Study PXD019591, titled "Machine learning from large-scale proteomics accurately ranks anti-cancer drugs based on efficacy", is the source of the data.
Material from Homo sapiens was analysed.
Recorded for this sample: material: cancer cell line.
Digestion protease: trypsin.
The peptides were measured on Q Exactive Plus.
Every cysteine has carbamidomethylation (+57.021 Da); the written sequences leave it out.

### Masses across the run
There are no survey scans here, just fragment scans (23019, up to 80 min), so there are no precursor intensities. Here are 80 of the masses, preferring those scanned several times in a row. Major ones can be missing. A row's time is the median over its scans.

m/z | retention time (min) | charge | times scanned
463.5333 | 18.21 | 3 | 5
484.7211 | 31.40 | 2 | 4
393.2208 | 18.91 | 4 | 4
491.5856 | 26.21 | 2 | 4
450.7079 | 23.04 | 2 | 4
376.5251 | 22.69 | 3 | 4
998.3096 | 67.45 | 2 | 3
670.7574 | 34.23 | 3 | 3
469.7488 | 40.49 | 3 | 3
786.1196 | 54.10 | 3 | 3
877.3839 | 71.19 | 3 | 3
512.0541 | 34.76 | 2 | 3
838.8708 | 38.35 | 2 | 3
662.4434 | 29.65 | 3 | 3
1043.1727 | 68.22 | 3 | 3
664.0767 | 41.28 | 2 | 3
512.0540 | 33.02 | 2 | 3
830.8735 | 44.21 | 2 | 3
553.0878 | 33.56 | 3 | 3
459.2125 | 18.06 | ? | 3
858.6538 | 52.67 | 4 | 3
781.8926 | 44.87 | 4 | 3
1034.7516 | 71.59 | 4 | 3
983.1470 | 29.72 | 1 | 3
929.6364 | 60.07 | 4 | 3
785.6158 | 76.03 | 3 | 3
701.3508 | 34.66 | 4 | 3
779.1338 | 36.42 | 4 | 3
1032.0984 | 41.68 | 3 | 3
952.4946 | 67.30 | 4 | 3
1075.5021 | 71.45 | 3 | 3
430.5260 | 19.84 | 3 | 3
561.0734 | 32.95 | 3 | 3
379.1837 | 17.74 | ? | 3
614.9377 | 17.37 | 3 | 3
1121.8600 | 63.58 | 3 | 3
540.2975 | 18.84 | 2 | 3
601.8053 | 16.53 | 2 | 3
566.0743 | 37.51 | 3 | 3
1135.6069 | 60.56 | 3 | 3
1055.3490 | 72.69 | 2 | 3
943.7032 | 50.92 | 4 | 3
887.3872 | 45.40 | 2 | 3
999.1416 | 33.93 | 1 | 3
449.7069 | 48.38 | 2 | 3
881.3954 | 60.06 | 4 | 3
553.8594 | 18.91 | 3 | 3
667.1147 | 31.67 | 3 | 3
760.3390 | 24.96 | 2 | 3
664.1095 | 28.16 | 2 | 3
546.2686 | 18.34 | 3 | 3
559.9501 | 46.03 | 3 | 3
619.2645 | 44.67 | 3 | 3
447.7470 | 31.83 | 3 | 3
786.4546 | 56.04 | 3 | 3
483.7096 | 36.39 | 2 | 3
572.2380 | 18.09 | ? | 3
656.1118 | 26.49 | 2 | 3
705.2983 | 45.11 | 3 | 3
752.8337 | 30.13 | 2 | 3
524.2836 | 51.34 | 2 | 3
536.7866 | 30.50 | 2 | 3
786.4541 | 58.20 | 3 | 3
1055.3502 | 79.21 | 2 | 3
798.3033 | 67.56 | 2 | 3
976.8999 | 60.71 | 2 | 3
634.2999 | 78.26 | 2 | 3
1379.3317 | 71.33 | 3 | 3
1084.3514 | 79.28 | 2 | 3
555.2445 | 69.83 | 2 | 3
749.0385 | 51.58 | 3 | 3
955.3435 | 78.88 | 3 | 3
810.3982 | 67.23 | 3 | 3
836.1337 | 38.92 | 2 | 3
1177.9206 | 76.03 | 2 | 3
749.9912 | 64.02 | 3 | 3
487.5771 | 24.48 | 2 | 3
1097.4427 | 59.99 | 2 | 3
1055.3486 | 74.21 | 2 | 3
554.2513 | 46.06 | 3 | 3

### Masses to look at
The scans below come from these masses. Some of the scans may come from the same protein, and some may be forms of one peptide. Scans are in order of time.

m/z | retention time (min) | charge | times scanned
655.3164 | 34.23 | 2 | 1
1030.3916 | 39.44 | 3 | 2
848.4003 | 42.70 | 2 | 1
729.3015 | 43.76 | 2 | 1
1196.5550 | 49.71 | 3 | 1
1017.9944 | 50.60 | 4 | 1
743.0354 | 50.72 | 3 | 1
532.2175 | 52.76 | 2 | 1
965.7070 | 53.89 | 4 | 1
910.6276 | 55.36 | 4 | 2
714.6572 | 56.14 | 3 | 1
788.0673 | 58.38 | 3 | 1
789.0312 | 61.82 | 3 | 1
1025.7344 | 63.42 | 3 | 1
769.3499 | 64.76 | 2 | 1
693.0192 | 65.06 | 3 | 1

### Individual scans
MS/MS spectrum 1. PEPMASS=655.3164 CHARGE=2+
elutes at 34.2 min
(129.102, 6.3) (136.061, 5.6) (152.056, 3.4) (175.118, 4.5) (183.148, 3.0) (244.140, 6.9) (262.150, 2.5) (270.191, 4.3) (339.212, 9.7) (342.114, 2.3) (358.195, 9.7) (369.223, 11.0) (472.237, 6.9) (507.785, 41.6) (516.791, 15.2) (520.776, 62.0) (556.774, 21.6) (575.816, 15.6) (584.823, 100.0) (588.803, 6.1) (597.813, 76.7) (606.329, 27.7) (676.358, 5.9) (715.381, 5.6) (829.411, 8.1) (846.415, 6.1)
Proposed sequence: unknown

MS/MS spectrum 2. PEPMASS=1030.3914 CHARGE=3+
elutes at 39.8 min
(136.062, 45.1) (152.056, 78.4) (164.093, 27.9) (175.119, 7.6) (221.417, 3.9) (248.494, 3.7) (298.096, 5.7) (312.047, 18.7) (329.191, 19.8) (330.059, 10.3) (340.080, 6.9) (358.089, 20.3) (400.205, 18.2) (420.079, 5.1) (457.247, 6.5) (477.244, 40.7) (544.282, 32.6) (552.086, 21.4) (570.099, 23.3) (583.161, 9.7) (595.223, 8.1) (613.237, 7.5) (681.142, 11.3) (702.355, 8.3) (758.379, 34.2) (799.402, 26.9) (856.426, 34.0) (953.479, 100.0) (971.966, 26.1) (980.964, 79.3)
Proposed sequence: HCDSINSDFGSESGGCGDSS(+79.97)PGPSASQGPR
Probability correct: 0.30
Next best: HCDSINS(+79.97)DFGSESGGCGDSSPGPSASQGPR [0.20]; HCDSINSDFGS(+79.97)ESGGCGDSSPGPSASQGPR [0.15]; HCDSINSDFGSESGGCGDS(+79.97)SPGPSASQGPR [0.10]
Too few site-determining ions to place the modification firmly.
Protein: Serine/threonine-protein kinase Nek9 (NEK9, Q8TD19), if the peptide is right
Matched peaks for the first candidate: y(1) +R at 175.119 | y(3) +GP at 329.191 | y(4) +Q at 457.247 | y(5) +S at 544.282 | y(7) +SA at 702.355 | y(8) +P at 799.402 | y(8)^2+ at 400.205 | y(9) +G at 856.426 | y(10) +P at 953.479 | y(10)^2+ at 477.244 | b(2) +HC at 298.096 | b(5) +DSI at 613.237 | b(5)-H2O at 595.223

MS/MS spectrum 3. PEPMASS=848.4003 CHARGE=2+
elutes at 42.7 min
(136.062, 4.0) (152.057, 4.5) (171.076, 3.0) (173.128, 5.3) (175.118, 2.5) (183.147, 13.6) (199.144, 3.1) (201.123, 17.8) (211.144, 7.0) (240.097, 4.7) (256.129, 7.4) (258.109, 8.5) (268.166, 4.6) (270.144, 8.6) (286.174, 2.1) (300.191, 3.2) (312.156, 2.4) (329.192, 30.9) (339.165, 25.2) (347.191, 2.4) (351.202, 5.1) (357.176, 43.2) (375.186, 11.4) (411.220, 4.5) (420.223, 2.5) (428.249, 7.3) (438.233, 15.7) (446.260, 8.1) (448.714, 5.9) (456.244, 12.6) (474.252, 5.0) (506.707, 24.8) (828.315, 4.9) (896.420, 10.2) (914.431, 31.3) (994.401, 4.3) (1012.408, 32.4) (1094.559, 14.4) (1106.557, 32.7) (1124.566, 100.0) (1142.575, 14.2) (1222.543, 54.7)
Proposed sequence: VTSSVPLPSGSTSS(+79.97)PGR
Probability correct: 0.65
Next best: VTSSVPLPSGSTS(+79.97)SPGR [0.10]; VTSSVPLPSGS(+79.97)TSSPGR [0.05]; VTSSVPLPSGST(+79.97)SSPGR [0.05]
Too few site-determining ions to place the modification firmly.
Protein: Sorting nexin-17 (SNX17, Q15036)
Matched peaks for the first candidate: y(1) +R at 175.118 | y(3) +PG at 329.192 | y(8) at 828.315 | y(10) +PS at 1012.408 | y(10)^2+ at 506.707 | y(12) +PL at 1222.543 | b(2) +VT at 201.123 | b(4) +SS at 375.186 | b(5) +V at 474.252 | y(10)-H3PO4 at 914.431 | y(10)-H2O at 994.401 | y(12)-H3PO4 at 1124.566 | b(3)-H2O at 270.144 | b(4)-H2O at 357.176 | b(5)-H2O at 456.244 | a(2) at 173.128 | a(4) at 347.191 | a(5) at 446.260 | int. PL-CO at 183.147 | int. PL at 211.144

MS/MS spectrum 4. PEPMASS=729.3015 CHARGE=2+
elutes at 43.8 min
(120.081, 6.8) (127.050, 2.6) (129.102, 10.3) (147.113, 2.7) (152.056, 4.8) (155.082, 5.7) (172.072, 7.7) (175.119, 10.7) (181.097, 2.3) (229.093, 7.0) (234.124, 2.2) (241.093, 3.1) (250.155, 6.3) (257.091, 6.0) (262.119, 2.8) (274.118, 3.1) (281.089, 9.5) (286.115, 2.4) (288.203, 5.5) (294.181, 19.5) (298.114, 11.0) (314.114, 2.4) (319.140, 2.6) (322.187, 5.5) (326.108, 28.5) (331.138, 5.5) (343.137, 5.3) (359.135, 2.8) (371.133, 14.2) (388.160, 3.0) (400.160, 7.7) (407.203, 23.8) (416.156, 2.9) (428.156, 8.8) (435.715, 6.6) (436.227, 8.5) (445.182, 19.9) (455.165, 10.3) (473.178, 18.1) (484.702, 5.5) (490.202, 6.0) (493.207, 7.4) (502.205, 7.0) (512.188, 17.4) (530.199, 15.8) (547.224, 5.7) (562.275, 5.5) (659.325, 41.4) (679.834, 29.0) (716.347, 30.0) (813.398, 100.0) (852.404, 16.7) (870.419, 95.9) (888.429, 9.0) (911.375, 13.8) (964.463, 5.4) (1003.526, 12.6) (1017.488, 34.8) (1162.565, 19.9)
Proposed sequence: GGGGNFGPGPGS(+79.97)NFR
Probability correct: 0.99
Protein: Heterogeneous nuclear ribonucleoproteins A2/B1 (HNRNPA2B1, P22626)
Matched peaks: y(1) +R at 175.119 | y(2) +F at 322.187 | y(3) +N at 436.227 | y(8) at 911.375 | y(9)^2+ +G at 484.702 | b(3) +GGG at 172.072 | b(4) +G at 229.093 | b(5) +N at 343.137 | b(6) +F at 490.202 | b(7) +G at 547.224 | y(5)-H3PO4 at 562.275 | y(6)-H3PO4 at 659.325 | y(7)-H3PO4 at 716.347 | y(8)-H3PO4 at 813.398 | y(8)-H3PO4^2+ at 407.203 | y(9)-H3PO4 at 870.419 | y(9)-H3PO4^2+ at 435.715 | y(10)-H3PO4 at 1017.488 | b(5)-NH3 at 326.108 | b(6)-NH3 at 473.178 | b(7)-NH3 at 530.199 | int. GP at 155.082 | int. NF-CO at 234.124 | int. NF at 262.119 | int. GGGN at 286.115 | int. GNF at 319.140 | imm. F at 120.081

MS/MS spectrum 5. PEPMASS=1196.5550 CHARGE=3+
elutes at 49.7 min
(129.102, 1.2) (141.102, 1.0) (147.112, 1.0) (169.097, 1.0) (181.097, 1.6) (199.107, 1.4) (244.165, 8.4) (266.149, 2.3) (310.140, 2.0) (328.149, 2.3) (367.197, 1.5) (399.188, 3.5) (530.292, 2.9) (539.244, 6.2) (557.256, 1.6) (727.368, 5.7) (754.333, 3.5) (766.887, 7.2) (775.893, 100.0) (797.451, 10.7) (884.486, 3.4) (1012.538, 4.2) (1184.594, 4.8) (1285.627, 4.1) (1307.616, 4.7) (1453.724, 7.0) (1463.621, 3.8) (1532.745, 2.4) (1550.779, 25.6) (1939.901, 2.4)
Proposed sequence: TSS(+79.97)VVEEHFQASVSPTEAAPPATGDQSPGLGTQPK
Probability correct: 0.20
Next best: TS(+79.97)SVVEEHFQASVSPTEAAPPATGDQSPGLGTQPK [0.20]; TSSVVEEHFQASVS(+79.97)PTEAAPPATGDQSPGLGTQPK [0.20]; T(+79.97)SSVVEEHFQASVSPTEAAPPATGDQSPGLGTQPK [0.15]
Too few site-determining ions to place the modification firmly.
Protein: Zinc finger ZZ-type and EF-hand domain-containing protein 1 (ZZEF1, O43149), if the peptide is right
Matched peaks for the first candidate: y(1) +K at 147.112 | y(2) +P at 244.165 | y(5) +GTQ at 530.292 | y(8) +PGL at 797.451 | y(9) +S at 884.486 | y(10) +Q at 1012.538 | y(12) +GD at 1184.594 | y(13) +T at 1285.627 | y(15) +PA at 1453.724 | y(15)^2+ at 727.368 | y(16) +P at 1550.779 | y(16)^2+ at 775.893 | y(1)-H2O at 129.102 | y(16)-H2O^2+ at 766.887 | b(13)-H2O at 1463.621 | b(19)-H3PO4 at 1939.901 | int. AP-CO at 141.102 | int. AP at 169.097 | int. PT-H2O at 181.097 | int. PT at 199.107 | int. APP at 266.149 | int. PTE-H2O at 310.140 | int. PTE at 328.149 | int. PPAT at 367.197 | int. PTEA at 399.188 | int. PPATGD at 539.244

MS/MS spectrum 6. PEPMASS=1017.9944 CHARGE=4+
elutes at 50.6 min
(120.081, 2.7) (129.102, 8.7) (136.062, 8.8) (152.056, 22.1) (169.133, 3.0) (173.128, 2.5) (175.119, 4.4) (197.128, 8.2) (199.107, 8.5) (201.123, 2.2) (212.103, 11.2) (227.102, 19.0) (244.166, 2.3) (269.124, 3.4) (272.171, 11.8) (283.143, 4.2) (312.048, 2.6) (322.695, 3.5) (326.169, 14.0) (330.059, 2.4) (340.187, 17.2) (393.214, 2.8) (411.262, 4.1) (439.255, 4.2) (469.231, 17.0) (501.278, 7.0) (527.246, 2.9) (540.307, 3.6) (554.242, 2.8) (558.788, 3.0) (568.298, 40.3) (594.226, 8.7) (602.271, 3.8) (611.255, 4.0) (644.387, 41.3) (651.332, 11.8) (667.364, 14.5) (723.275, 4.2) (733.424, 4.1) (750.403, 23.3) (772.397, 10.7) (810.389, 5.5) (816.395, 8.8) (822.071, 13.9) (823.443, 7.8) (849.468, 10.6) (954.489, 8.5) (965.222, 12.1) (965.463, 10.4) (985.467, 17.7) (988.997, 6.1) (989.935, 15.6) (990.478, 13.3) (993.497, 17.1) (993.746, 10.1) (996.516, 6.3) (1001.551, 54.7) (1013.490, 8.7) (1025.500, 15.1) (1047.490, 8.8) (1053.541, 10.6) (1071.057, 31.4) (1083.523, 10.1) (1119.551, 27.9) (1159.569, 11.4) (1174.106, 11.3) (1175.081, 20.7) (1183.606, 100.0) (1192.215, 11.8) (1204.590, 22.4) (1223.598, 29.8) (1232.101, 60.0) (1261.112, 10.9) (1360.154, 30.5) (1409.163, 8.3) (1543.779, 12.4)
Proposed sequence: VPEIEVTVEGPNNNNPQTSAVRT(+79.97)PTQTNGSNVPFKPR
Probability correct: 0.55
Next best: VPEIEVTVEGPNNNNPQTSAVRTPT(+79.97)QTNGSNVPFKPR [0.15]; VPEIEVTVEGPNNNNPQTS(+79.97)AVRTPTQTNGSNVPFKPR [0.10]; VPEIEVTVEGPNNNNPQTSAVRTPTQT(+79.97)NGSNVPFKPR [0.05]
Too few site-determining ions to place the modification firmly.
Protein: General transcription factor II-I (GTF2I, P78347)
Matched peaks for the first candidate: y(1) +R at 175.119 | y(2) +P at 272.171 | y(5) +PFK at 644.387 | y(5)^2+ at 322.695 | y(9) at 1001.551 | y(9)^2+ at 501.278 | y(18)^2+ at 1025.500 | y(20)^2+ +TS at 1119.551 | y(22)^2+ +PQ at 1232.101 | b(2) +VP at 197.128 | b(3) +E at 326.169 | b(4) +I at 439.255 | b(5) +E at 568.298 | b(6) +V at 667.364 | b(9) +TVE at 996.516 | b(10) +G at 1053.541 | y(21)-NH3^2+ at 1175.081 | y(22)-NH3^2+ at 1223.598 | b(7)-H2O at 750.403 | b(8)-H2O at 849.468 | a(2) at 169.133 | p-H3PO4^4+ at 993.497 | p-H2O^4+ at 1013.490 | int. VT-CO at 173.128 | int. PT at 199.107 | int. VT at 201.123 | int. PN at 212.103 | int. PE at 227.102 | int. GPN at 269.124 | int. PEI at 340.187 | int. PEIE at 469.231 | imm. F at 120.081 | p-H3PO4^4+ iso1 at 993.746

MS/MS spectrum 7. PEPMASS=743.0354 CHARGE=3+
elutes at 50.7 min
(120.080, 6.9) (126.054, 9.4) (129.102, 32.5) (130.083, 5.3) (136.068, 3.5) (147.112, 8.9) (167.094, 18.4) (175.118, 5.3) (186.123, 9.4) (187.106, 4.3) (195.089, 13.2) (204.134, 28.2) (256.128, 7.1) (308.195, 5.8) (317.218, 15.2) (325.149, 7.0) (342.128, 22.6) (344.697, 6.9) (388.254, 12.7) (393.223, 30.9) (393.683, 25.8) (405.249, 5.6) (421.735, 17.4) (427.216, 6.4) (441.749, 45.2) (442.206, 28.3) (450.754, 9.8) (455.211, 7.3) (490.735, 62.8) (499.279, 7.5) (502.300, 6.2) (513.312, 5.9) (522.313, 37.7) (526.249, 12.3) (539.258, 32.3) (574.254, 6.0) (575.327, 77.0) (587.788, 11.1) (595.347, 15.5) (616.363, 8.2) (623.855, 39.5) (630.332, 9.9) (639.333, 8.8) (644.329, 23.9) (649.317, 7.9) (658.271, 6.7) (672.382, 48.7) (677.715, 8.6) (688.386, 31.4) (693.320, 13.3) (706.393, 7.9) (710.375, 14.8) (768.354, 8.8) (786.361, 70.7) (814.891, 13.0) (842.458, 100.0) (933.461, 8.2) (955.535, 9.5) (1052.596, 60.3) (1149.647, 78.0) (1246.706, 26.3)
Proposed sequence: KGPRT(+79.97)PS(+79.97)PPPPIPEDIALGK
Probability correct: 0.99
Protein: Zinc finger CCCH domain-containing protein 13 (ZC3H13, Q5T200)
Matched peaks: y(1) +K at 147.112 | y(2) +G at 204.134 | y(3) +L at 317.218 | y(4) +A at 388.254 | y(6) +DI at 616.363 | y(8) +PE at 842.458 | y(8)^2+ at 421.735 | y(9) +I at 955.535 | y(10) +P at 1052.596 | y(11) +P at 1149.647 | y(11)^2+ at 575.327 | y(12) +P at 1246.706 | y(12)^2+ at 623.855 | y(13)^2+ +P at 672.382 | b(2) +KG at 186.123 | b(12)^2+ at 693.320 | y(1)-H2O at 129.102 | y(2)-NH3 at 187.106 | b(5)-H3PO4 at 522.313 | b(7)-H3PO4 at 786.361 | b(7)-H3PO4^2+ at 393.683 | b(8)-H3PO4^2+ at 442.206 | b(9)-H3PO4^2+ at 490.735 | b(10)-H3PO4^2+ at 539.258 | b(11)-H3PO4^2+ at 587.788 | b(12)-H3PO4^2+ at 644.329 | b(15)-H3PO4^2+ at 814.891 | p-H3PO4^3+ at 710.375 | int. PPI at 308.195 | int. PED at 342.128 | int. PPPI at 405.249 | int. IPED at 455.211 | int. PPPPI at 502.300 | int. PEDIA at 526.249 | int. PEDIAL at 639.333 | int. PPIPED at 649.317

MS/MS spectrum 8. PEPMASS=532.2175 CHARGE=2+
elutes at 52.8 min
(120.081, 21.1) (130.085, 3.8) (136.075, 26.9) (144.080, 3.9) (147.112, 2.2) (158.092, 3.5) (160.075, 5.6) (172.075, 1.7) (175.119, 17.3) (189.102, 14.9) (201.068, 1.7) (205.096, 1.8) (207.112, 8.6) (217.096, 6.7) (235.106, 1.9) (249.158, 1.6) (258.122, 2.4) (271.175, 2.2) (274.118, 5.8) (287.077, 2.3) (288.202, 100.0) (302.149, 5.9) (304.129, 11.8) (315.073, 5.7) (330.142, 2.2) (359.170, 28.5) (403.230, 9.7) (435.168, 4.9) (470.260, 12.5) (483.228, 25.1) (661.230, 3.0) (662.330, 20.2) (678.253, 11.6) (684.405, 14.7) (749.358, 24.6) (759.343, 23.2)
Proposed sequence: S(+79.97)FSMQDLR
Probability correct: 0.99
Protein: Receptor expression-enhancing protein 4 (REEP4, Q9H6H4)
Matched peaks: y(1) +R at 175.119 | y(2) +L at 288.202 | y(3) +D at 403.230 | y(5) +MQ at 662.330 | y(6) +S at 749.358 | b(2) +S(+79.97)F at 315.073 | y(1)-NH3 at 158.092 | y(2)-NH3 at 271.175 | b(2)-H3PO4 at 217.096 | b(3)-H3PO4 at 304.129 | b(4)-H3PO4 at 435.168 | b(6)-H3PO4 at 678.253 | a(2) at 287.077 | p-H3PO4^2+ at 483.228 | int. FS-CO at 207.112 | int. FS at 235.106 | imm. F at 120.081

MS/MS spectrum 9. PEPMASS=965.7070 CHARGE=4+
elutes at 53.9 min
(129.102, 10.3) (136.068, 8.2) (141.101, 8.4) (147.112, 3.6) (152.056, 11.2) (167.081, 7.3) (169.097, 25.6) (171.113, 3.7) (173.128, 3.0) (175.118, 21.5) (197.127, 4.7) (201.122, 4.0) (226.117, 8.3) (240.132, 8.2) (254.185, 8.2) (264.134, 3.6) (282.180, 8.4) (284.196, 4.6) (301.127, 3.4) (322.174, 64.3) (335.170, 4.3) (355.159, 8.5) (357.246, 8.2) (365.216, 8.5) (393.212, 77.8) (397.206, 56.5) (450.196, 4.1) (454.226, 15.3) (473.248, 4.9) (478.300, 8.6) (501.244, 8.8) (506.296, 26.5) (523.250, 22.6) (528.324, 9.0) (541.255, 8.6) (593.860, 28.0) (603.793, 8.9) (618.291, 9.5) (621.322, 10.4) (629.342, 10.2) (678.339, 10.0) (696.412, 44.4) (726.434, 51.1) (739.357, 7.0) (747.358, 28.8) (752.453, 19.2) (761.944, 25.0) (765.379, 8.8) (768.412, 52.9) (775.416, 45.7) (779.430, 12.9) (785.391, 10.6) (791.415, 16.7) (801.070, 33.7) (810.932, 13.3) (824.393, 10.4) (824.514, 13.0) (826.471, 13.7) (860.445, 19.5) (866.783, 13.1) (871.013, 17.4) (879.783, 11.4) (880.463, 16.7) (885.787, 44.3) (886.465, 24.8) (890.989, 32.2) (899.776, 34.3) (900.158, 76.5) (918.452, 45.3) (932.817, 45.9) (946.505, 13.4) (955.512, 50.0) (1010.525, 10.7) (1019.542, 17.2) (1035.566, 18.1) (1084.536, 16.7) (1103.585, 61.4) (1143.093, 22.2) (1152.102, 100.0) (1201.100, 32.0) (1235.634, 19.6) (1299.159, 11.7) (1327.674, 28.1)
Proposed sequence: (-17.03)-QLPALDGSLMGPES(+79.97)PPAQEEEAPVS(+79.97)PHKKPAPQKR
Probability correct: 0.90
Next best: (-17.03)-QLPALDGS(+79.97)LMGPESPPAQEEEAPVS(+79.97)PHKKPAPQKR [0.10]
Too few site-determining ions to place the modification firmly.
Protein: Protein KRI1 homolog (KRI1, Q8N9T8)
Matched peaks for the first candidate: y(1) +R at 175.118 | y(4) +PQK at 528.324 | y(6) +PA at 696.412 | y(7) +K at 824.514 | y(10)^2+ +PHK at 593.860 | y(13)^2+ +PVS(+79.97) at 775.416 | y(14)^2+ +A at 810.932 | y(21)^2+ at 1201.100 | y(21)^3+ at 801.070 | b(3) +(-17.03)-QLP at 322.174 | b(4) +A at 393.212 | b(5) +L at 506.296 | b(6) +D at 621.322 | b(7) +G at 678.339 | b(8) +S at 765.379 | y(13)-H3PO4^2+ at 726.434 | y(14)-H3PO4^2+ at 761.944 | y(15)-H3PO4^2+ at 826.471 | y(16)-H3PO4^2+ at 890.989 | y(17)-H3PO4^2+ at 955.512 | y(18)-H3PO4^2+ at 1019.542 | y(20)-H3PO4^2+ at 1103.585 | y(21)-H3PO4^2+ at 1152.102 | b(8)-H2O at 747.358 | b(9)-H2O at 860.445 | a(2) at 197.127 | a(4) at 365.216 | a(5) at 478.300 | int. PA-CO at 141.101 | int. PA at 169.097 | int. SL-CO at 173.128 | int. SL at 201.122 | int. PQ at 226.117 | int. LPA at 282.180 | int. PALD at 397.206 | int. PALDG at 454.226 | int. PPAQE at 523.250 | int. PALDGS at 541.255

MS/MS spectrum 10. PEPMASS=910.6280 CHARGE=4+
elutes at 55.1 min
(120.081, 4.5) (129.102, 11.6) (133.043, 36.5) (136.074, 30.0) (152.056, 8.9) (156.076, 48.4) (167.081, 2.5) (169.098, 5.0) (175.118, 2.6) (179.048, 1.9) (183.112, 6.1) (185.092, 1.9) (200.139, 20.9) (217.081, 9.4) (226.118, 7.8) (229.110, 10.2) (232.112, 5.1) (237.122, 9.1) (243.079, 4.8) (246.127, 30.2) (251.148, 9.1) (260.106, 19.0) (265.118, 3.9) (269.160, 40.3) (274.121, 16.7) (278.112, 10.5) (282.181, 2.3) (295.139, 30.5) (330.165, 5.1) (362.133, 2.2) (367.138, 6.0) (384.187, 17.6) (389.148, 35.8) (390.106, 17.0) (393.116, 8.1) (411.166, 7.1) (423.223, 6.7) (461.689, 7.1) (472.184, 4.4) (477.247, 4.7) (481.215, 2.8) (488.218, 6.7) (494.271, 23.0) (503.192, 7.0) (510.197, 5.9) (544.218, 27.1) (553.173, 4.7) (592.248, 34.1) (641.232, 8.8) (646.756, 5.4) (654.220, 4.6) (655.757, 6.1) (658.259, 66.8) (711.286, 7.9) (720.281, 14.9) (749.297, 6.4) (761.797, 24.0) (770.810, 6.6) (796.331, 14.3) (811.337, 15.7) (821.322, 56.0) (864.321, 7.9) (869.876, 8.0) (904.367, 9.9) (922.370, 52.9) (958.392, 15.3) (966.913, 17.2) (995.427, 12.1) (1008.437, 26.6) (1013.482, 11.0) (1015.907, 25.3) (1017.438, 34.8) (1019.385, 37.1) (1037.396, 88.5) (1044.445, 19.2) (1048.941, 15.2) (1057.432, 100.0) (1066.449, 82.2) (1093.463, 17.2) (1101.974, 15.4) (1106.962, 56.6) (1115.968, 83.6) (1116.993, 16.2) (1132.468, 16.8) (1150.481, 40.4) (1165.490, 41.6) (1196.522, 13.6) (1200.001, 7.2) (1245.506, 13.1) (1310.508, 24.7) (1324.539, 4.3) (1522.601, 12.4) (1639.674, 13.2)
Proposed sequence: AKS(+79.97)PQPPVEEEDEHFDDTVVCLDTYNCDLH
Probability correct: 0.99
Protein: Heterogeneous nuclear ribonucleoprotein U (HNRNPU, Q00839)
Matched peaks: y(1) +H at 156.076 | y(2) +L at 269.160 | y(3) +D at 384.187 | y(4) +C at 544.218 | y(5) +N at 658.259 | y(6) +Y at 821.322 | y(6)^2+ at 411.166 | y(7) +T at 922.370 | y(7)^2+ at 461.689 | y(8) +D at 1037.396 | y(9) +L at 1150.481 | y(10) +C at 1310.508 | y(10)^2+ at 655.757 | b(2) +AK at 200.139 | b(3) +S(+79.97) at 367.138 | b(5) +PQ at 592.248 | b(16)^2+ at 958.392 | b(17)^2+ +D at 1015.907 | b(18)^3+ +T at 711.286 | b(19)^2+ +V at 1115.968 | b(20)^2+ +V at 1165.490 | b(21)^2+ +C at 1245.506 | y(2)-H2O at 251.148 | y(5)-NH3 at 641.232 | y(7)-H2O at 904.367 | y(8)-H2O at 1019.385 | y(8)-H2O^2+ at 510.197 | y(9)-H2O at 1132.468 | y(10)-H2O^2+ at 646.756 | b(2)-NH3 at 183.112 | b(5)-H3PO4 at 494.271 | b(17)-H3PO4^2+ at 966.913 | b(18)-H3PO4^2+ at 1017.438 | b(18)-H2O^2+ at 1057.432 | b(19)-H2O^2+ at 1106.962 | b(21)-H3PO4^2+ at 1196.522 | int. DT at 217.081 | int. PQ at 226.118 | int. VC-CO at 232.112 | int. TY-CO at 237.122 | int. CL-CO at 246.127 | int. VC at 260.106 | int. TY at 265.118 | int. CL at 274.121 | int. YN at 278.112 | int. LDT at 330.165 | int. CLD at 389.148 | int. NCD at 390.106 | int. S(+79.97)PQ at 393.116 | int. PPVE at 423.223 | int. VCLD at 488.218 | int. NCDL at 503.192 | int. YNCD at 553.173 | imm. F at 120.081 | imm. C(cam) at 133.043 | imm. Y at 136.074

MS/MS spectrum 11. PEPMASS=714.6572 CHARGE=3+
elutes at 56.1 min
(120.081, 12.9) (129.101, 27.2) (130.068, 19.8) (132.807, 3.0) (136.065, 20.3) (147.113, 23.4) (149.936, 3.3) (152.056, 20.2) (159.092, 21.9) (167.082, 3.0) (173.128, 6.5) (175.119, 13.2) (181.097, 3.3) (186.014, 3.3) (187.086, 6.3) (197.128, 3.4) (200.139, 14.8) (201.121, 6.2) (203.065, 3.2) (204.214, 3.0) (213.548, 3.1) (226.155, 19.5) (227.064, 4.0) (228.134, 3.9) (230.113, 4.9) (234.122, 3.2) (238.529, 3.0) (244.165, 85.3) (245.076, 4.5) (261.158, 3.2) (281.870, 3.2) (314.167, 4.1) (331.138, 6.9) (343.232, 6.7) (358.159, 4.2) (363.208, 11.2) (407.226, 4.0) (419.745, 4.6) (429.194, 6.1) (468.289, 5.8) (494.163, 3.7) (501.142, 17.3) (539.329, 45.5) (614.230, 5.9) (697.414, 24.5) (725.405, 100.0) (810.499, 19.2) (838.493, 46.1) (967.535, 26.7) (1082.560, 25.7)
Proposed sequence: RPTLAWLEDSSSCS(+79.97)DIPK
Probability correct: 0.30
Next best: RPTLAWLEDSSS(+79.97)CSDIPK [0.25]; RPTLAWLEDSS(+79.97)SCSDIPK [0.25]; RPTLAWLEDS(+79.97)SSCSDIPK [0.10]
Too few site-determining ions to place the modification firmly.
Protein: Dual E2 ubiquitin-conjugating enzyme/E3 ubiquitin-protein ligase BIRC6 (BIRC6, Q9NR09)
Matched peaks for the first candidate: y(1) +K at 147.113 | y(2) +P at 244.165 | b(4) at 468.289 | b(5) +A at 539.329 | b(6) +W at 725.405 | b(6)^2+ at 363.208 | b(7) +L at 838.493 | b(7)^2+ at 419.745 | b(8) +E at 967.535 | b(9) +D at 1082.560 | y(1)-H2O at 129.101 | y(2)-H2O at 226.155 | a(6) at 697.414 | a(7) at 810.499 | int. DS at 203.065 | int. ED-H2O at 227.064 | int. ED at 245.076 | int. LED at 358.159 | imm. W at 159.092

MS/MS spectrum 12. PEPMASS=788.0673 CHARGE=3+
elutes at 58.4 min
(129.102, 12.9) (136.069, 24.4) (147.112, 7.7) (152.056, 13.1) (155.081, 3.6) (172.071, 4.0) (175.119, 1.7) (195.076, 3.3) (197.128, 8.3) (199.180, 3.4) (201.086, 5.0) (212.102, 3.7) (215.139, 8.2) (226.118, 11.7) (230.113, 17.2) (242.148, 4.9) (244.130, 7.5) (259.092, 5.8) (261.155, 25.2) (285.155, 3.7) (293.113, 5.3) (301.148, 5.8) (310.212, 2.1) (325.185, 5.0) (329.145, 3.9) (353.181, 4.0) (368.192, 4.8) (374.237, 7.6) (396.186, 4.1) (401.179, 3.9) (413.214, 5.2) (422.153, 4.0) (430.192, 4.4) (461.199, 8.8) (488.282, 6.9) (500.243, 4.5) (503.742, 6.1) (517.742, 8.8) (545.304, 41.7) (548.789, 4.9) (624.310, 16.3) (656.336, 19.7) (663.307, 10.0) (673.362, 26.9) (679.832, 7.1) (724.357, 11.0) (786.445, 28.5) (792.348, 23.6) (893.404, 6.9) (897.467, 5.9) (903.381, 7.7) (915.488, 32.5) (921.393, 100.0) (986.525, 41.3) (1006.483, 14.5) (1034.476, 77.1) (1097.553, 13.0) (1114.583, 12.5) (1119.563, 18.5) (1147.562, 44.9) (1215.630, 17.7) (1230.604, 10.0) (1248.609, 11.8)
Proposed sequence: ERDVYEELLTQAEIQGNINK
Probability correct: 0.99
Protein: Ras GTPase-activating-like protein IQGAP1 (IQGAP1, P46940)
Matched peaks: y(1) +K at 147.112 | y(2) +N at 261.155 | y(3) +I at 374.237 | y(4) +N at 488.282 | y(5) +G at 545.304 | y(6) +Q at 673.362 | y(7) +I at 786.445 | y(8) +E at 915.488 | y(9) +A at 986.525 | y(10) +Q at 1114.583 | y(11) +T at 1215.630 | b(3) +ERD at 401.179 | b(4) +V at 500.243 | b(5) +Y at 663.307 | b(6) +E at 792.348 | b(7) +E at 921.393 | b(7)^2+ at 461.199 | b(8) +L at 1034.476 | b(8)^2+ at 517.742 | b(9) +L at 1147.562 | b(10) +T at 1248.609 | b(12)^2+ +QA at 724.357 | y(1)-H2O at 129.102 | y(2)-NH3 at 244.130 | y(6)-NH3 at 656.336 | y(10)-NH3 at 1097.553 | y(10)-H2O^2+ at 548.789 | b(7)-H2O at 903.381 | b(10)-H2O at 1230.604 | b(11)-H2O^2+ at 679.832 | a(7) at 893.404 | a(8) at 1006.483 | a(9) at 1119.563 | int. GN at 172.071 | int. LT-H2O at 197.128 | int. AE at 201.086 | int. TQ-H2O at 212.102 | int. LT at 215.139 | int. TQ at 230.113 | int. IQ at 242.148 | int. EE at 259.092 | int. GNI at 285.155 | int. YE at 293.113 | int. TQA at 301.148 | int. QAE at 329.145 | int. IQGN at 413.214 | int. YEE at 422.153 | int. TQAE at 430.192

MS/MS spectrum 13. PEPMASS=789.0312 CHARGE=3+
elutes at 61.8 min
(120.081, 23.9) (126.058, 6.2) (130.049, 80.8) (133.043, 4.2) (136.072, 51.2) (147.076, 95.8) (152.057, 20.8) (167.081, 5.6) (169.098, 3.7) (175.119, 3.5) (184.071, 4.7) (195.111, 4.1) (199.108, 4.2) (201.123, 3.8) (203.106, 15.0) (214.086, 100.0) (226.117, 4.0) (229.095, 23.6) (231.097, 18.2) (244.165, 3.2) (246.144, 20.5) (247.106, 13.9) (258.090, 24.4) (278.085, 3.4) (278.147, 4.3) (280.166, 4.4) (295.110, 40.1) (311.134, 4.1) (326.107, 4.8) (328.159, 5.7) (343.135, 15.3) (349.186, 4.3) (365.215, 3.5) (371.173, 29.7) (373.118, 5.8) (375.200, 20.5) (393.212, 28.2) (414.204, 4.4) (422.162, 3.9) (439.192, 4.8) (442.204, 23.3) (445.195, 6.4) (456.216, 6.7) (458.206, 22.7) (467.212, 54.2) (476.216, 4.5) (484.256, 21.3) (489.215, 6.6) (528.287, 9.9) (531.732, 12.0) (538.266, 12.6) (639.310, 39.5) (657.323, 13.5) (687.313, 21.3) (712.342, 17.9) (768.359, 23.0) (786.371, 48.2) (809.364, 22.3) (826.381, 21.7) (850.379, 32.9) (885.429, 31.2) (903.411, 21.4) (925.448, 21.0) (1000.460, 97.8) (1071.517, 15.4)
Proposed sequence: FM(+15.99)PPPTYTEVDPCILNNNVQ
Probability correct: 0.90
Protein: Thioredoxin-interacting protein (TXNIP, Q9H3M7)
Matched peaks: y(1) +Q at 147.076 | y(2) +V at 246.144 | y(9) at 1071.517 | b(2) +FM(+15.99) at 295.110 | b(4) +PP at 489.215 | b(6) +PT at 687.313 | b(7) +Y at 850.379 | y(1)-NH3 at 130.049 | y(4)-H2O at 456.216 | int. NNV at 328.159 | int. NNN at 343.135 | int. PCI at 371.173 | int. DPC at 373.118 | int. PPPT at 393.212 | int. NNNV at 442.204 | int. PCIL at 484.256 | int. PPPTYT at 657.323 | int. PCILNN at 712.342 | imm. F at 120.081 | imm. C(cam) at 133.043

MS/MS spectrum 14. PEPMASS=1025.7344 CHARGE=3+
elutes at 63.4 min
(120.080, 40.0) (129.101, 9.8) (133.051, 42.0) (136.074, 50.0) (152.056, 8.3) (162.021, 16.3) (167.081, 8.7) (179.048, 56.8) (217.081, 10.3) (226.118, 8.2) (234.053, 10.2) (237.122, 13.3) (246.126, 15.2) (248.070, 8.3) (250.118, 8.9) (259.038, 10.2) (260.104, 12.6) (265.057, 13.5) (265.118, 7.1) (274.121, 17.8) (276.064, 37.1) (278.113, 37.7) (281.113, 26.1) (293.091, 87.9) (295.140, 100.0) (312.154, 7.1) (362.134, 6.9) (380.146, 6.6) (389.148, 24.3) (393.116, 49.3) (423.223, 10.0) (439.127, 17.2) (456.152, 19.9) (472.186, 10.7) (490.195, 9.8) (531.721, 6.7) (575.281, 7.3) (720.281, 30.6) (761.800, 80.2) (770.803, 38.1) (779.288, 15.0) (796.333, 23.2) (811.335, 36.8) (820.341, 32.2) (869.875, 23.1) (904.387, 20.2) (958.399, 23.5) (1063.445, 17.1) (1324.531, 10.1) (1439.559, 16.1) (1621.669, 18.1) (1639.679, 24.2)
Proposed sequence: S(+79.97)PQPPVEEEDEHFDDTVVCLDTYNC
Probability correct: 0.90
Protein: Heterogeneous nuclear ribonucleoprotein U (HNRNPU, Q00839)
Matched peaks: y(1) +C at 179.048 | y(2) +N at 293.091 | y(3) +Y at 456.152 | b(2) +S(+79.97)P at 265.057 | b(3) +Q at 393.116 | y(2)-NH3 at 276.064 | y(3)-NH3 at 439.127 | b(2)-H3PO4 at 167.081 | b(3)-H3PO4 at 295.140 | int. DT at 217.081 | int. PQ at 226.118 | int. TY-CO at 237.122 | int. CL-CO at 246.126 | int. YN-CO at 250.118 | int. VC at 260.104 | int. TY at 265.118 | int. CL at 274.121 | int. YN at 278.113 | int. DTY-H2O at 362.134 | int. DTY at 380.146 | int. CLD at 389.148 | int. PPVE at 423.223 | int. CLDT at 490.195 | imm. F at 120.080 | imm. Y at 136.074

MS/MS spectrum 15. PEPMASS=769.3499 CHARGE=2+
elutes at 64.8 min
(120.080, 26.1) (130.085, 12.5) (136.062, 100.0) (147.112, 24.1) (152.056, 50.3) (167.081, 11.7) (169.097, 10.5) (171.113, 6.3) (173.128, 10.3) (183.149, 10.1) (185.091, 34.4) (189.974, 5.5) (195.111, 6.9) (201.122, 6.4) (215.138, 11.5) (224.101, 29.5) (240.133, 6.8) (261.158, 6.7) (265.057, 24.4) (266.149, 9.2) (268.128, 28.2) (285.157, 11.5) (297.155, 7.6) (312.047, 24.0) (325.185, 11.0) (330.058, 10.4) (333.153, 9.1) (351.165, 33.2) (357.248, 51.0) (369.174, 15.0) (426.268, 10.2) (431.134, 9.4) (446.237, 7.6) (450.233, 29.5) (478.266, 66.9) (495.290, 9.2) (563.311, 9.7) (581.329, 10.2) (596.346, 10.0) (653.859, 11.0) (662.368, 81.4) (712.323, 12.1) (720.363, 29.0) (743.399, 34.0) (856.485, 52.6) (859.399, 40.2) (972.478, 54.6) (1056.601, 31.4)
Proposed sequence: S(+79.97)PTTVLFTSS(+79.97)PIK
Probability correct: 0.85
Protein: DNA-binding protein RFX7 (RFX7, Q2KHR2)
Matched peaks: y(1) +K at 147.112 | y(3) +PI at 357.248 | y(6) +TSS(+79.97) at 712.323 | y(7) +F at 859.399 | y(8) +L at 972.478 | b(2) +S(+79.97)P at 265.057 | y(1)-NH3 at 130.085 | y(4)-H3PO4 at 426.268 | b(2)-H3PO4 at 167.081 | b(3)-H3PO4 at 268.128 | b(4)-H3PO4 at 369.174 | b(6)-H3PO4 at 581.329 | p-H3PO4^2+ at 720.363 | imm. F at 120.080

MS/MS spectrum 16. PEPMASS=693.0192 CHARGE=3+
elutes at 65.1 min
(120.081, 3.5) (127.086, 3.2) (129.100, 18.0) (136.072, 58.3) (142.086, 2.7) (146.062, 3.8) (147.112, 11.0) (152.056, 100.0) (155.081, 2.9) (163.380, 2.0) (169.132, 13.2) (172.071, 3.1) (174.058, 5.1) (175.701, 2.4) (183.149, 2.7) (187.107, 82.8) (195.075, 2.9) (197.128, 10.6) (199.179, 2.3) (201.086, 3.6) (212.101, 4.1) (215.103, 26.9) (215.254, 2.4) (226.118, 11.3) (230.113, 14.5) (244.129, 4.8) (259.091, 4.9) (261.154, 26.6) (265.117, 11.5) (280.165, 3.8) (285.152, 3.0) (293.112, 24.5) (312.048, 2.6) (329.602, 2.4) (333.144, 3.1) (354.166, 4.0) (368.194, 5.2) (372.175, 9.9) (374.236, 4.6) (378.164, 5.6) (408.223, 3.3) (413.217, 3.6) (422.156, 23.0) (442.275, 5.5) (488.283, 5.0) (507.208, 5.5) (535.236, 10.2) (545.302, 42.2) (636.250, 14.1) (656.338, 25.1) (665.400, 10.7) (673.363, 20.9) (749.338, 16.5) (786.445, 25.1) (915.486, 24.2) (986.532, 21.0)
Relative to scan 12, the neutral mass is about 285.14 Da lighter. The peaks in common include that scan's y(2), y(3), y(4), y(5), y(6), y(7), y(8) and y(9). Moved by the same mass: scan 12's b(4) to 215.103 (b(2) here), b(5) to 378.164 (b(3) here), b(6) to 507.208 (b(4) here), b(7) to 636.250 (b(5) here), b(8) to 749.338 (b(6) here).
Proposed sequence: DVYEELLTQAEIQGNINK
Probability correct: 0.99
Protein: Ras GTPase-activating-like protein IQGAP1 (IQGAP1, P46940)
Matched peaks: y(1) +K at 147.112 | y(2) +N at 261.154 | y(3) +I at 374.236 | y(4) +N at 488.283 | y(5) +G at 545.302 | y(6) +Q at 673.363 | y(7) +I at 786.445 | y(8) +E at 915.486 | y(9) +A at 986.532 | b(2) +DV at 215.103 | b(3) +Y at 378.164 | b(4) +E at 507.208 | b(5) +E at 636.250 | b(6) +L at 749.338 | y(2)-NH3 at 244.129 | y(6)-NH3 at 656.338 | a(2) at 187.107 | int. GN at 172.071 | int. AE at 201.086 | int. TQ-H2O at 212.101 | int. TQ at 230.113 | int. EE at 259.091 | int. YE-CO at 265.117 | int. GNI at 285.152 | int. YE at 293.112 | int. EEL-H2O at 354.166 | int. EEL at 372.175 | int. YEE at 422.156 | int. YEEL at 535.236

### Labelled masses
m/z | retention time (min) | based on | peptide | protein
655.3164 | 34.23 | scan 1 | unknown | -
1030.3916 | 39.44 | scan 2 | HCDSINSDFGSESGGCGDSS(+79.97)PGPSASQGPR (only a guess) | NEK9, if the peptide is right
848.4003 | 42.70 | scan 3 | VTSSVPLPSGSTSS(+79.97)PGR (site uncertain) | SNX17
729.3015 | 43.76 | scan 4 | GGGGNFGPGPGS(+79.97)NFR | HNRNPA2B1
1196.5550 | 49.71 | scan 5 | TSS(+79.97)VVEEHFQASVSPTEAAPPATGDQSPGLGTQPK (only a guess) | ZZEF1, if the peptide is right
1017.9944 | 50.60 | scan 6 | VPEIEVTVEGPNNNNPQTSAVRT(+79.97)PTQTNGSNVPFKPR (site uncertain) | GTF2I
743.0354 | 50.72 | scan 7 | KGPRT(+79.97)PS(+79.97)PPPPIPEDIALGK | ZC3H13
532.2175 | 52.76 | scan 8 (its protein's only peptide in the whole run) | S(+79.97)FSMQDLR | REEP4 (rests on one peptide)
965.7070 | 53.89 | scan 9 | (-17.03)-QLPALDGSLMGPES(+79.97)PPAQEEEAPVS(+79.97)PHKKPAPQKR (site uncertain) | KRI1
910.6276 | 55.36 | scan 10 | AKS(+79.97)PQPPVEEEDEHFDDTVVCLDTYNCDLH | HNRNPU
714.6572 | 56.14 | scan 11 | RPTLAWLEDSSSCS(+79.97)DIPK (site uncertain) | BIRC6
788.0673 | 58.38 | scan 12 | ERDVYEELLTQAEIQGNINK | IQGAP1
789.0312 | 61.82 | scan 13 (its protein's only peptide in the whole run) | FM(+15.99)PPPTYTEVDPCILNNNVQ | TXNIP (rests on one peptide)
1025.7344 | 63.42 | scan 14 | S(+79.97)PQPPVEEEDEHFDDTVVCLDTYNC | HNRNPU
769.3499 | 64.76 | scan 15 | S(+79.97)PTTVLFTSS(+79.97)PIK | RFX7
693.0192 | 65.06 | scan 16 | DVYEELLTQAEIQGNINK | IQGAP1

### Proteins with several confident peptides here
- Scans 10 and 14: 2 peptides of Heterogeneous nuclear ribonucleoprotein U (HNRNPU, Q00839). These scans cover residues 269-298 of its 825 residues.
- Scans 12 and 16: 2 peptides of Ras GTPase-activating-like protein IQGAP1 (IQGAP1, P46940). These scans cover residues 283-302 of its 1657 residues.